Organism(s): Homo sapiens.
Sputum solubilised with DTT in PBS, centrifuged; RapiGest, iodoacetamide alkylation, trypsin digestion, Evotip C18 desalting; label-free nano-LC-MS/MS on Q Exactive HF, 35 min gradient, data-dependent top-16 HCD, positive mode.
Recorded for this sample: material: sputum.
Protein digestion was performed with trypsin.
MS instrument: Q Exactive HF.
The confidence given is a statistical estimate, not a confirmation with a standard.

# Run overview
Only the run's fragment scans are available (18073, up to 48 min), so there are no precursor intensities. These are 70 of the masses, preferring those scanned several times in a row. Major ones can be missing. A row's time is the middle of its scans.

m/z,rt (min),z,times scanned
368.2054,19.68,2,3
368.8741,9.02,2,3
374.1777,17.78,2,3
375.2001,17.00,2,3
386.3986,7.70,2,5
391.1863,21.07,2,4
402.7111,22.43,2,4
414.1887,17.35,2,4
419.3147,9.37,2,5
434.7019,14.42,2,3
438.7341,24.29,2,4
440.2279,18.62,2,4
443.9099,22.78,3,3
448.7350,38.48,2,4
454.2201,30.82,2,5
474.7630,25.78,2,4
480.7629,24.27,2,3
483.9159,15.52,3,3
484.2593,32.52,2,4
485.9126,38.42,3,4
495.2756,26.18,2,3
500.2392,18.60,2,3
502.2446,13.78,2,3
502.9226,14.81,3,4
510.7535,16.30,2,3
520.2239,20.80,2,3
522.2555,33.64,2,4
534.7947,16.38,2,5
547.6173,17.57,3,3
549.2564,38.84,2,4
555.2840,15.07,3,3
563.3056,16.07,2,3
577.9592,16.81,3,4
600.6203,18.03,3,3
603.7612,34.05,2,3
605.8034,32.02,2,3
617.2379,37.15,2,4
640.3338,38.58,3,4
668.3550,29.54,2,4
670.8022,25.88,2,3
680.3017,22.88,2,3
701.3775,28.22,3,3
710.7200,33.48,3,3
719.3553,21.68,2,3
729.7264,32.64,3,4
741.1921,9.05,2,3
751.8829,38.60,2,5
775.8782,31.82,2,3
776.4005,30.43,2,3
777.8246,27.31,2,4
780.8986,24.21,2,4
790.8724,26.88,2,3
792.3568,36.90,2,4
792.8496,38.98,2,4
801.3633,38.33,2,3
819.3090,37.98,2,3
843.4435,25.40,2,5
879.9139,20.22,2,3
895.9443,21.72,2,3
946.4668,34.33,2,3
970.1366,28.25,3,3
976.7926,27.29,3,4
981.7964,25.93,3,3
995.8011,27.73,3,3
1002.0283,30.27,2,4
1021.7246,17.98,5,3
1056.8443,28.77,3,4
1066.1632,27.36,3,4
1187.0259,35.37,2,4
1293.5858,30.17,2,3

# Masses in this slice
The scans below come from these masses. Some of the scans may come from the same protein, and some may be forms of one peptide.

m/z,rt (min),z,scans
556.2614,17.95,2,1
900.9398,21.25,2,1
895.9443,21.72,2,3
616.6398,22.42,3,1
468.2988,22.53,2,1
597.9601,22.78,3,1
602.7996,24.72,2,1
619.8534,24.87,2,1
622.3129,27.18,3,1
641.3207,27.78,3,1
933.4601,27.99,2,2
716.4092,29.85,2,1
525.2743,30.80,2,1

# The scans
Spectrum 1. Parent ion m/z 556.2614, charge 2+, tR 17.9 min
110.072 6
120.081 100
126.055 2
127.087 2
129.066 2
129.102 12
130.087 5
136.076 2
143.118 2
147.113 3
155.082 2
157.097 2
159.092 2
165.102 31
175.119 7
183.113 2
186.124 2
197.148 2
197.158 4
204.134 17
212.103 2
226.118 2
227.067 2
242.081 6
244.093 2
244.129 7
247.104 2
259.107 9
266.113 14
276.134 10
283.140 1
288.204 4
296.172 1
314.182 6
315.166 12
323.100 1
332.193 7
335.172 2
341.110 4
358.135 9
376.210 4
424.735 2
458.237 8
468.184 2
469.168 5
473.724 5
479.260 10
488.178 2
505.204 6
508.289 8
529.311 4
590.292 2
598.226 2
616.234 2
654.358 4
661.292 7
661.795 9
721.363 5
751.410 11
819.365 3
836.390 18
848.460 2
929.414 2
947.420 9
Top hit: FQDNQFQGK 99%
Source protein: Neutrophil gelatinase-associated lipocalin (LCN2, P80188)
Assigned peaks:
120.081,F immonium
129.102,y1-H2O
130.087,y1-NH3
147.113,y1
186.124,y2-H2O
204.134,y2
244.093,int QD
259.107,b2-NH3
276.134,b2
314.182,y3-H2O
315.166,y3-NH3
332.193,y3
358.135,int QDN
473.724,y8-H2O²⁺
479.260,y4
488.178,b4-NH3
505.204,b4
590.292,y5-NH3
616.234,b5-NH3
721.363,y6
819.365,y7-NH3
836.390,y7
947.420,y8-NH3

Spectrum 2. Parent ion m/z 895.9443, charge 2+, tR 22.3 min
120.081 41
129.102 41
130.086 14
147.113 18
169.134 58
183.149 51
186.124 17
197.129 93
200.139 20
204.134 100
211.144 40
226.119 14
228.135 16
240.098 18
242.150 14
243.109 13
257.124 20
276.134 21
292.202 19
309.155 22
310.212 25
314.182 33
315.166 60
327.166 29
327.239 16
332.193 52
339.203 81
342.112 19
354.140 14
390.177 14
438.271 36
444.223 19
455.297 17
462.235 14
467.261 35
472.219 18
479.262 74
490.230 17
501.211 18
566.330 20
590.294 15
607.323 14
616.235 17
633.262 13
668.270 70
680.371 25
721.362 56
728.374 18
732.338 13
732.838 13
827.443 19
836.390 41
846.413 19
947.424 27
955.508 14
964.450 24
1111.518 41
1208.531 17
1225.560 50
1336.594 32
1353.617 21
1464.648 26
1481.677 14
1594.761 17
Against scan 1, this peptide measures about 679.37 Da heavier. Shared peaks include that scan's y1, y2, y3, y4, y6 and y7. Moved by the same mass: scan 1's b2 to 955.508 (b8 here).
Top hit: VPLQQNFQDNQFQGK 99%
Source protein: Neutrophil gelatinase-associated lipocalin (LCN2, P80188)
Assigned peaks:
120.081,F immonium
129.102,y1-H2O
130.086,y1-NH3
147.113,y1
169.134,a2
183.149,int PL-CO
186.124,y2-H2O
197.129,b2
204.134,y2
211.144,int PL
242.150,int LQ
243.109,int QN
257.124,int QQ
276.134,int FQ
292.202,b3-H2O
310.212,b3
314.182,y3-H2O
315.166,y3-NH3
332.193,y3
339.203,int PLQ
390.177,int QNF
438.271,b4
462.235,y4-NH3
467.261,int PLQQ
479.262,y4
566.330,b5
590.294,y5-NH3
607.323,y5
680.371,b6
721.362,y6
728.374,int PLQQNF
732.338,y12-H2O²⁺
732.838,y12-H2O²⁺ M+1
827.443,b7
836.390,y7
846.413,y14²⁺
947.424,y8-NH3
955.508,b8
964.450,y8
1111.518,y9
1208.531,y10-NH3
1225.560,y10
1336.594,y11-NH3
1353.617,y11
1464.648,y12-NH3
1481.677,y12
1594.761,y13

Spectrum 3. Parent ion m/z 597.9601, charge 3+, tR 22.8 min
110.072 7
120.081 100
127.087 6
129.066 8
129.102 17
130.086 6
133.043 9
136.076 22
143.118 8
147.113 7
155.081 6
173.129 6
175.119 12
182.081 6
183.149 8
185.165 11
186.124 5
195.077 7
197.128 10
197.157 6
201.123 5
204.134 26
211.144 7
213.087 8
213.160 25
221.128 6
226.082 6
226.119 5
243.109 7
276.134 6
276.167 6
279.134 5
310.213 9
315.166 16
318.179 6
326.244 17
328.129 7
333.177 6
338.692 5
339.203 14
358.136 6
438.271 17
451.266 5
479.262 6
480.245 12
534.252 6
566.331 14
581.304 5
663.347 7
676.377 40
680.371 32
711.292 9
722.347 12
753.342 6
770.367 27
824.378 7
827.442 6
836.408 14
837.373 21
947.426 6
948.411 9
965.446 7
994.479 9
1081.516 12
Relative to scan 2, the neutral mass is about 0.98 Da heavier. Recurring here: that scan's b2, b3, b4, b5, b6, b7, y1 and y2. Moved by the same mass: that scan's y3 to 333.177, y4 to 480.245, y6 to 722.347, y7 to 837.373.
Top hit: VPLQQNFQDNQFQ[+0.9840]GK 90%; VPLQQNFQDNQ[+0.9840]FQGK 5%
Localization is not certain.
Source protein: Neutrophil gelatinase-associated lipocalin (LCN2, P80188)
Assigned peaks for the leading candidate:
120.081,F immonium
129.102,y1-H2O
130.086,y1-NH3
147.113,y1
183.149,int PL-CO
186.124,y2-H2O
197.128,b2
204.134,y2
211.144,int PL
243.109,int QN
276.134,int FQ
310.213,b3
315.166,y3-H2O
333.177,y3
339.203,int PLQ
358.136,int QDN
438.271,b4
480.245,y4
566.331,b5
581.304,int PLQQN
663.347,b6-NH3
680.371,b6
722.347,y6
827.442,b7
837.373,y7
947.426,y8-H2O
948.411,y8-NH3

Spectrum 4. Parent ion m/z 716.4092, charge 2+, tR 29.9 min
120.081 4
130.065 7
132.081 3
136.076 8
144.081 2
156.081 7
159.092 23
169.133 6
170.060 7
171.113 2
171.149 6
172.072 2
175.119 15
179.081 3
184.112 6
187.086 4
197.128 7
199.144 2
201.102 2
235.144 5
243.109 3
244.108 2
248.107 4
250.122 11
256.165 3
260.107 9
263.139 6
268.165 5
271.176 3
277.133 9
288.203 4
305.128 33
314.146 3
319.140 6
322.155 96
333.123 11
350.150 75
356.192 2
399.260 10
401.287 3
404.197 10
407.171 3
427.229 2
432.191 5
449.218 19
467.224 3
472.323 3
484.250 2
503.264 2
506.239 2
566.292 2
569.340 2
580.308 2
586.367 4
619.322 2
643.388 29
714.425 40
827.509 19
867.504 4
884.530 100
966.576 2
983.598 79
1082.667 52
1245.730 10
Top hit: WYVVGLAGNAILR 99%
Source protein: Neutrophil gelatinase-associated lipocalin (LCN2, P80188)
Assigned peaks:
136.076,Y immonium
159.092,W immonium
171.113,int GL
171.149,int VV-CO
172.072,int GN
175.119,y1
199.144,int VV
235.144,int YV-CO
243.109,int AGN
256.165,int VVG
263.139,int YV
271.176,y2-NH3
288.203,y2
314.146,int AGNA
322.155,a2
350.150,b2
356.192,int LAGN
401.287,y3
449.218,b3
472.323,y4
569.340,y5-NH3
586.367,y5
643.388,y6
714.425,y7
827.509,y8
867.504,y9-NH3
884.530,y9
966.576,y10-NH3
983.598,y10
1082.667,y11
1245.730,y12

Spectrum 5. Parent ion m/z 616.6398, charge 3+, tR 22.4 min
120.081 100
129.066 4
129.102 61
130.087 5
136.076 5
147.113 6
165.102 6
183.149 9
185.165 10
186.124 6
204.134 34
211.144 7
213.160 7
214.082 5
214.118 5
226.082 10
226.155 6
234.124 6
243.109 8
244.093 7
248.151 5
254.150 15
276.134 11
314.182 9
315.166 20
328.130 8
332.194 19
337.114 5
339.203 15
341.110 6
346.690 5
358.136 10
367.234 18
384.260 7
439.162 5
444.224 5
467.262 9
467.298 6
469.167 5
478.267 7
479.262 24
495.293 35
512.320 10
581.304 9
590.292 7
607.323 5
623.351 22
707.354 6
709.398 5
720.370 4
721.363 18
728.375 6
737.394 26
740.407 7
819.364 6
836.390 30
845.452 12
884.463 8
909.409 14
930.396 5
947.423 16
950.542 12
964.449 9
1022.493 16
Relative to scan 2, this peptide measures about 57.02 Da heavier. The peaks in common include that scan's y1, y2, y3, y4, y5, y6, y7 and y8. Shifted by that mass: scan 2's b2 to 254.150, b3 to 367.234, b4 to 495.293, b5 to 623.351, b6 to 737.394.
Top hit: [+57.0215]-VPLQQNFQDNQFQGK 70%
Source protein: Neutrophil gelatinase-associated lipocalin (LCN2, P80188), if the peptide is right
Assigned peaks:
120.081,F immonium
129.102,a1
130.087,y1-NH3
147.113,y1
183.149,int PL-CO
186.124,y2-H2O
204.134,y2
211.144,int PL
226.155,a2
243.109,int QN
244.093,int QD
254.150,b2
276.134,int FQ
314.182,y3-H2O
315.166,y3-NH3
332.194,y3
339.203,int PLQ
358.136,int QDN
367.234,b3
467.262,int PLQQ
467.298,a4
478.267,b4-NH3
479.262,y4
495.293,b4
581.304,int PLQQN
590.292,y5-NH3
607.323,y5
623.351,b5
709.398,a6
720.370,b6-NH3
721.363,y6
728.375,int PLQQNF
737.394,b6
819.364,y7-NH3
836.390,y7
884.463,b7
947.423,y8-NH3
964.449,y8

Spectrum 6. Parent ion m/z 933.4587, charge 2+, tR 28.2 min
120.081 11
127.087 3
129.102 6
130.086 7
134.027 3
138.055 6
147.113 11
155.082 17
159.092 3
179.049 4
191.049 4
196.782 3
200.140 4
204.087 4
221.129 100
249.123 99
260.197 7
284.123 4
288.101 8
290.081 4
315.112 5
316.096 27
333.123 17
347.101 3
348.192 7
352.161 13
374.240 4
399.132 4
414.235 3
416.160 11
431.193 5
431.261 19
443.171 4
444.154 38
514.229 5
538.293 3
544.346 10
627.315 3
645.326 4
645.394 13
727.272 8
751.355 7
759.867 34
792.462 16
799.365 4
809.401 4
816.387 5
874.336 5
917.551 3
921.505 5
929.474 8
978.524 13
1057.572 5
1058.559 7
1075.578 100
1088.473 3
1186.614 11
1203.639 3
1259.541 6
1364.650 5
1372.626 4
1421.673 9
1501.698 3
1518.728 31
Top hit: TFVPGC[+57.0215]Q[+0.9840]PGEFTLGNIK 98%
Source protein: Neutrophil gelatinase-associated lipocalin (LCN2, P80188)
Assigned peaks:
120.081,F immonium
127.087,int PG-CO
129.102,y1-H2O
130.086,y1-NH3
147.113,y1
155.082,int PG
221.129,a2
249.123,b2
260.197,y2
284.123,int Q[+0.9840]PG
290.081,int C[+57.0215]Q[+0.9840]
315.112,int PGC[+57.0215]
347.101,int GC[+57.0215]Q[+0.9840]
348.192,b3
374.240,y3
414.235,y4-NH3
431.193,int PGEF
431.261,y4
444.154,int PGC[+57.0215]Q[+0.9840]
538.293,y10²⁺
544.346,y5
645.326,int PGEFTL
645.394,y6
751.355,y14-NH3²⁺
759.867,y14²⁺
792.462,y7
809.401,y15²⁺
921.505,y8
978.524,y9
1057.572,y10-H2O
1058.559,y10-NH3
1075.578,y10
1186.614,y11-H2O
1364.650,y12
1421.673,y13
1501.698,y14-NH3
1518.728,y14

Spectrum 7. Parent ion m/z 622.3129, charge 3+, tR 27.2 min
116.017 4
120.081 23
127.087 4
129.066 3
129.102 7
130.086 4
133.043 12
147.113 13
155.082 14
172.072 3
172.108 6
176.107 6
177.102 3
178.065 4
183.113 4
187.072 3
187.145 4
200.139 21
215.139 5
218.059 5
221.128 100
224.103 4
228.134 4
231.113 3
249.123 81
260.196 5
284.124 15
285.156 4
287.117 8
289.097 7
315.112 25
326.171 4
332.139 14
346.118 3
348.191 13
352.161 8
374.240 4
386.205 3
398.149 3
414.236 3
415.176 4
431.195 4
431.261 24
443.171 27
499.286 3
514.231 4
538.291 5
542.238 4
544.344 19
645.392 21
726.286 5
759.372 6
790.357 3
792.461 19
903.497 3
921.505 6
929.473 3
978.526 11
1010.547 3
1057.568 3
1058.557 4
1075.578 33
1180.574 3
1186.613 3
Compared with scan 6, this peptide measures about 0.99 Da lighter. Recurring here: that scan's y4, y5, y6, y7, y8, y9, y10 and y10²⁺. Shifted by that mass, divided by the ion's charge: scan 6's y14²⁺ to 759.372.
Top hit: TFVPGC[+57.0215]QPGEFTLGNIK 99%
Source protein: Neutrophil gelatinase-associated lipocalin (LCN2, P80188)
Assigned peaks:
120.081,F immonium
127.087,int PG-CO
129.102,y1-H2O
130.086,y1-NH3
133.043,C(cam) immonium
147.113,y1
155.082,int PG
172.072,int GN
187.072,int GE
187.145,int TL-CO
200.139,int NI-CO
215.139,int TL
218.059,int GC[+57.0215]
221.128,a2
228.134,int NI
231.113,b2-H2O
249.123,b2
260.196,y2
284.124,int PGE
285.156,int LGN
289.097,int C[+57.0215]Q
315.112,int PGC[+57.0215]
346.118,int GC[+57.0215]Q
348.191,b3
374.240,y3
386.205,int TLGN
414.236,y4-NH3
431.195,int PGEF
431.261,y4
443.171,int PGC[+57.0215]Q
538.291,y10²⁺
544.344,y5
645.392,y6
759.372,y14²⁺
790.357,b7
792.461,y7
903.497,y8-H2O
921.505,y8
978.526,y9
1057.568,y10-H2O
1058.557,y10-NH3
1075.578,y10
1186.613,y11-NH3

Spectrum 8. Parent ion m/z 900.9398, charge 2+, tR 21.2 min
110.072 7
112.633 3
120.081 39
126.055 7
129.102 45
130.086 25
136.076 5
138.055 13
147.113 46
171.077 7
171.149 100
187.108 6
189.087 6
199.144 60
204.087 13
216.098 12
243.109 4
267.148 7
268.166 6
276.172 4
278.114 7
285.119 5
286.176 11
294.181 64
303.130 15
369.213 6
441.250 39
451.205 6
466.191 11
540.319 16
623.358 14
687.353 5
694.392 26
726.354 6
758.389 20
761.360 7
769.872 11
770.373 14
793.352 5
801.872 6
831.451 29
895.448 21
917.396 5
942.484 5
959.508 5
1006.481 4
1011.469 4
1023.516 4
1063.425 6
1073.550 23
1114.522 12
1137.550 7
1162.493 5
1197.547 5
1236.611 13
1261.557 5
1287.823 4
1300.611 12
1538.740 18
Top hit: VVSTNYNQHAM[+15.9949]VFFK 99%
Source protein: Neutrophil gelatinase-associated lipocalin (LCN2, P80188)
Assigned peaks:
110.072,H immonium
120.081,F immonium
129.102,y1-H2O
130.086,y1-NH3
136.076,Y immonium
147.113,y1
171.077,int ST-H2O
171.149,a2
187.108,int VS
189.087,int ST
199.144,b2
216.098,int TN
243.109,int NQ
268.166,b3-H2O
276.172,y2-H2O
278.114,int NY
285.119,int STN-H2O
286.176,b3
294.181,y2
303.130,int STN
369.213,b4-H2O
441.250,y3
451.205,int NQHA
466.191,int STNY
540.319,y4
623.358,y5-CH4SO
687.353,y5
694.392,y6-CH4SO
758.389,y6
769.872,y13-CH4SO²⁺
770.373,y13-CH4SO²⁺ M+1
793.352,y13-NH3²⁺
801.872,y13²⁺
831.451,y7-CH4SO
895.448,y7
959.508,y8-CH4SO
1006.481,y8-NH3
1023.516,y8
1073.550,y9-CH4SO
1114.522,b10
1137.550,y9
1236.611,y10-CH4SO
1261.557,b11
1300.611,y10
1538.740,y13-CH4SO

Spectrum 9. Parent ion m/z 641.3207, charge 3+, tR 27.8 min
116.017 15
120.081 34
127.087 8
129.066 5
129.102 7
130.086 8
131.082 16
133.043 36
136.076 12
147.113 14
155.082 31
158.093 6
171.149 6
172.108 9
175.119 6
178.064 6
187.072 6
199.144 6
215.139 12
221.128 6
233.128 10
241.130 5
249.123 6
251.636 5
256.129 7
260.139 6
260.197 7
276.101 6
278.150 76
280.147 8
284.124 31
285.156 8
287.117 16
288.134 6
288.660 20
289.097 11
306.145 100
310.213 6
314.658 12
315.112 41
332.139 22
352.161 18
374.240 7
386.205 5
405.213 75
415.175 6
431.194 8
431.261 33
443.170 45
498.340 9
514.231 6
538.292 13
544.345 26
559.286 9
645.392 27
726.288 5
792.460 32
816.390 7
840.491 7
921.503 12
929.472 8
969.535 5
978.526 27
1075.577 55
Against scan 7, the neutral mass is about 57.02 Da heavier. The peaks in common include scan 7's y4, y5, y6, y7, y8, y9, y10 and y10²⁺. Moved by the same mass: that scan's b2 to 306.145, b3 to 405.213.
Top hit: [+57.0215]-TFVPGC[+57.0215]QPGEFTLGNIK 70%
Source protein: Neutrophil gelatinase-associated lipocalin (LCN2, P80188), if the peptide is right
Assigned peaks:
120.081,F immonium
127.087,int PG-CO
129.102,y1-H2O
130.086,y1-NH3
131.082,a1
133.043,C(cam) immonium
147.113,y1
155.082,int PG
187.072,int GE
215.139,int TL
221.128,int FT-CO
249.123,int FT
260.197,y2
278.150,a2
284.124,int PGE
285.156,int LGN
288.134,b2-H2O
289.097,int C[+57.0215]Q
306.145,b2
315.112,int PGC[+57.0215]
374.240,y3
386.205,int TLGN
405.213,b3
431.194,int PGEF
431.261,y4
443.170,int PGC[+57.0215]Q
538.292,y10²⁺
544.345,y5
559.286,b5
645.392,y6
792.460,y7
921.503,y8
978.526,y9
1075.577,y10

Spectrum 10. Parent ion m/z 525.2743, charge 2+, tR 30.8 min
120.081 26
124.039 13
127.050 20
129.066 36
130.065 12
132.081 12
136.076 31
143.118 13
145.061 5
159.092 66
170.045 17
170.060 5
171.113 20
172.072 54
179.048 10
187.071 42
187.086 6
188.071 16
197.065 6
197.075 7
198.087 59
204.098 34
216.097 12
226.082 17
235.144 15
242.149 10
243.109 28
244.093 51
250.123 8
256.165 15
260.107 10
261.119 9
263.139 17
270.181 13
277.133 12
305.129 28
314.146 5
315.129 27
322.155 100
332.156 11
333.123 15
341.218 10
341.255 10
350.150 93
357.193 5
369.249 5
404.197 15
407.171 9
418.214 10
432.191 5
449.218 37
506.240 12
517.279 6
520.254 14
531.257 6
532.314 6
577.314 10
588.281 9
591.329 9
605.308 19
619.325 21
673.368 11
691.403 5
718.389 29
Relative to scan 4, the neutral mass is about 382.27 Da lighter. The peaks in common include that scan's b2 and b3. Moved by the same mass: that scan's y5 to 204.098 (y2 here), y6 to 261.119 (y3 here), y7 to 332.156 (y4 here).
Top hit: WYVVGLAGNA 99%
Source protein: Neutrophil gelatinase-associated lipocalin (LCN2, P80188)
Assigned peaks:
129.066,int AG
136.076,Y immonium
143.118,int GL-CO
159.092,W immonium
171.113,int GL
172.072,int GN
187.071,y2-NH3
204.098,y2
235.144,int YV-CO
242.149,int GLA
243.109,y3-H2O
244.093,y3-NH3
256.165,int VVG
261.119,y3
263.139,int YV
270.181,int VGL
314.146,y4-H2O
315.129,y4-NH3
322.155,a2
332.156,y4
341.218,int VGLA
350.150,b2
369.249,int VVGL
449.218,b3
577.314,a5
605.308,b5
718.389,b6

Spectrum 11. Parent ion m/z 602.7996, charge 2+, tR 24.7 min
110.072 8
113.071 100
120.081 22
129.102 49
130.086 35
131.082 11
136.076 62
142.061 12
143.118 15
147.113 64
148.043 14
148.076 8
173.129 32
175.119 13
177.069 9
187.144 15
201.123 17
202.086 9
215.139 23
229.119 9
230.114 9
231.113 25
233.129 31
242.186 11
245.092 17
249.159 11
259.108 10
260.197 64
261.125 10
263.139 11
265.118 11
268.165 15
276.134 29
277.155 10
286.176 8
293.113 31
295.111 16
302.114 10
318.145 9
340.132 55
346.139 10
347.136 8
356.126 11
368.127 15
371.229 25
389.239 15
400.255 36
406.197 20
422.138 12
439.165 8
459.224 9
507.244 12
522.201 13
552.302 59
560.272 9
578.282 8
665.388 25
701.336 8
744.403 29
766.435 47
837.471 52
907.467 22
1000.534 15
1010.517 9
Top hit: [+57.0215]-M[+15.9949]YATIYELK 90%
Source protein: Neutrophil gelatinase-associated lipocalin (LCN2, P80188)
Assigned peaks:
129.102,y1-H2O
130.086,y1-NH3
136.076,Y immonium
147.113,y1
177.069,a1
187.144,int TI-CO
215.139,int TI
242.186,y2-H2O
249.159,int IY-CO
260.197,y2
265.118,int YE-CO
268.165,int ATI-H2O
277.155,int IY
286.176,int ATI
293.113,int YE
340.132,a2
368.127,b2
371.229,y3-H2O
389.239,y3
406.197,int IYE
439.165,b3
507.244,int TIYE
522.201,b4-H2O
552.302,y4
665.388,y5
766.435,y6
837.471,y7
1000.534,y8

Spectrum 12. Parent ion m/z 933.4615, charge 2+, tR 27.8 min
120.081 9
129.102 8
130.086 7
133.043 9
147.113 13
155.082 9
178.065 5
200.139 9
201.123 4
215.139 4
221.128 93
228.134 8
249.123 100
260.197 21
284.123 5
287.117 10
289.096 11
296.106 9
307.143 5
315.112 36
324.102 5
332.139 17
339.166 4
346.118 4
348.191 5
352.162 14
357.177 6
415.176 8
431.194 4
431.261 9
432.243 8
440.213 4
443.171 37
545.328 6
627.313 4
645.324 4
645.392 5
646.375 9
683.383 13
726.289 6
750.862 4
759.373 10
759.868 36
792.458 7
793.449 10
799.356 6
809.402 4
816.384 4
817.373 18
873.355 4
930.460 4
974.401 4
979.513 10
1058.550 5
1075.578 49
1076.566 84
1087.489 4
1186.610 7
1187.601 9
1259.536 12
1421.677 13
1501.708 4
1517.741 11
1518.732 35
The same precursor as scan 6 and at about the same time. A modification may sit on another residue here, which would move the fragments between the two sites. The peaks in common include that scan's b2, b3, y1, y2, y13, y14, y14²⁺ and y15²⁺.
Top hit: TFVPGC[+57.0215]QPGEFTLGN[+0.9840]IK 95%
Source protein: Neutrophil gelatinase-associated lipocalin (LCN2, P80188)
Assigned peaks:
120.081,F immonium
129.102,y1-H2O
130.086,y1-NH3
133.043,C(cam) immonium
147.113,y1
155.082,int PG
215.139,int TL
221.128,a2
249.123,b2
260.197,y2
284.123,int PGE
289.096,int C[+57.0215]Q
315.112,int PGC[+57.0215]
346.118,int GC[+57.0215]Q
348.191,b3
431.194,int PGEF
432.243,y4
443.171,int PGC[+57.0215]Q
545.328,y5
645.324,int PGEFTL
646.375,y6
750.862,y14-H2O²⁺
759.868,y14²⁺
793.449,y7
809.402,y15²⁺
979.513,y9
1058.550,y10-H2O
1076.566,y10
1186.610,y11-H2O
1187.601,y11-NH3
1421.677,y13
1501.708,y14-NH3
1518.732,y14

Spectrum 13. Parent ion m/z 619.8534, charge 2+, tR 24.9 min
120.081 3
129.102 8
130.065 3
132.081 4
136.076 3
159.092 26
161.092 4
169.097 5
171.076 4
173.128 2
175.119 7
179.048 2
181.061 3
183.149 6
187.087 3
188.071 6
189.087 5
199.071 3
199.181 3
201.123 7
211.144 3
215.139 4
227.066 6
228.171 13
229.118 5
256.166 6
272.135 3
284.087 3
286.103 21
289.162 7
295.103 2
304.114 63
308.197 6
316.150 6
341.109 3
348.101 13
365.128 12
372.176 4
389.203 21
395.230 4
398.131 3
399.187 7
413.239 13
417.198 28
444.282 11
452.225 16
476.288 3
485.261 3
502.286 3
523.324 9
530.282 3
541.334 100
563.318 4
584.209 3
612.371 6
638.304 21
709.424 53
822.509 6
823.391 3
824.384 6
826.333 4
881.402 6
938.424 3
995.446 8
Top hit: TSDLIPAPPLSK 99%
Source protein: Neutrophil gelatinase-associated lipocalin (LCN2, P80188)
Assigned peaks:
129.102,y1-H2O
161.092,a2
169.097,int PA
171.076,b2-H2O
173.128,int LS-CO
183.149,int IP-CO
189.087,b2
201.123,int LS
211.144,int IP
229.118,int DL
286.103,b3-H2O
304.114,b3
308.197,int PPL
316.150,int SDL
389.203,a4
395.230,int PPLS
399.187,b4-H2O
417.198,b4
444.282,y4
476.288,int PAPPL
502.286,a5
523.324,y5-H2O
530.282,b5
541.334,y5
563.318,int PAPPLS
612.371,y6
709.424,y7
822.509,y8

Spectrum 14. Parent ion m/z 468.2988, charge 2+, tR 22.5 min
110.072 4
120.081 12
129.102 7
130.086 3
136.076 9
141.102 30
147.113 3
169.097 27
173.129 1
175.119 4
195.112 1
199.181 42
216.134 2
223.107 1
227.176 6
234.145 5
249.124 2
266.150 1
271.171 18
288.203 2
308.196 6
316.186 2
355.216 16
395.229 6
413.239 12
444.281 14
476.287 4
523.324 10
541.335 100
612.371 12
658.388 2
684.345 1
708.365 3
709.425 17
Against scan 13, this peptide measures about 303.11 Da lighter. The peaks in common include that scan's y4, y5, y6 and y7. Moved by the same mass: that scan's b5 to 227.176 (b2 here).
Top hit: LIPAPPLSK 99%
Source protein: Neutrophil gelatinase-associated lipocalin (LCN2, P80188)
Assigned peaks:
129.102,y1-H2O
130.086,y1-NH3
141.102,int PA-CO
147.113,y1
169.097,int PA
195.112,int PP
199.181,a2
216.134,y2-H2O
227.176,b2
234.145,y2
266.150,int PAP
271.171,y5²⁺
308.196,int PPL
355.216,y7²⁺
395.229,int PPLS
444.281,y4
476.287,int PAPPL
523.324,y5-H2O
541.335,y5
612.371,y6
709.425,y7

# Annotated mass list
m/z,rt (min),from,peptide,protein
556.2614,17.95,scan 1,FQDNQFQGK,LCN2
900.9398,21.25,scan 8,VVSTNYNQHAM[+15.9949]VFFK,LCN2
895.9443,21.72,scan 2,VPLQQNFQDNQFQGK,LCN2
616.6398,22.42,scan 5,[+57.0215]-VPLQQNFQDNQFQGK (uncertain),"LCN2, if the peptide is right"
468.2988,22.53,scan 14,LIPAPPLSK,LCN2
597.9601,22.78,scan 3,VPLQQNFQDNQFQ[+0.9840]GK (site uncertain),LCN2
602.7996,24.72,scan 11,[+57.0215]-M[+15.9949]YATIYELK,LCN2
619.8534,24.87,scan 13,TSDLIPAPPLSK,LCN2
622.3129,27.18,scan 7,TFVPGC[+57.0215]QPGEFTLGNIK,LCN2
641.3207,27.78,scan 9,[+57.0215]-TFVPGC[+57.0215]QPGEFTLGNIK (uncertain),"LCN2, if the peptide is right"
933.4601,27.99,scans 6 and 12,TFVPGC[+57.0215]Q[+0.9840]PGEFTLGNIK,LCN2
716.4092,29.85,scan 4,WYVVGLAGNAILR,LCN2
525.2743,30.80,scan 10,WYVVGLAGNA,LCN2

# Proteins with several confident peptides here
- Scans 1, 2, 3, 4, 6, 7, 8, 10, 11, 12, 13 and 14: 9 peptides of Neutrophil gelatinase-associated lipocalin (LCN2, P80188). These scans cover residues 24-63, 71-79, 102-118 and 130-144 of its 198 residues. Scans 5 and 9 may belong here too.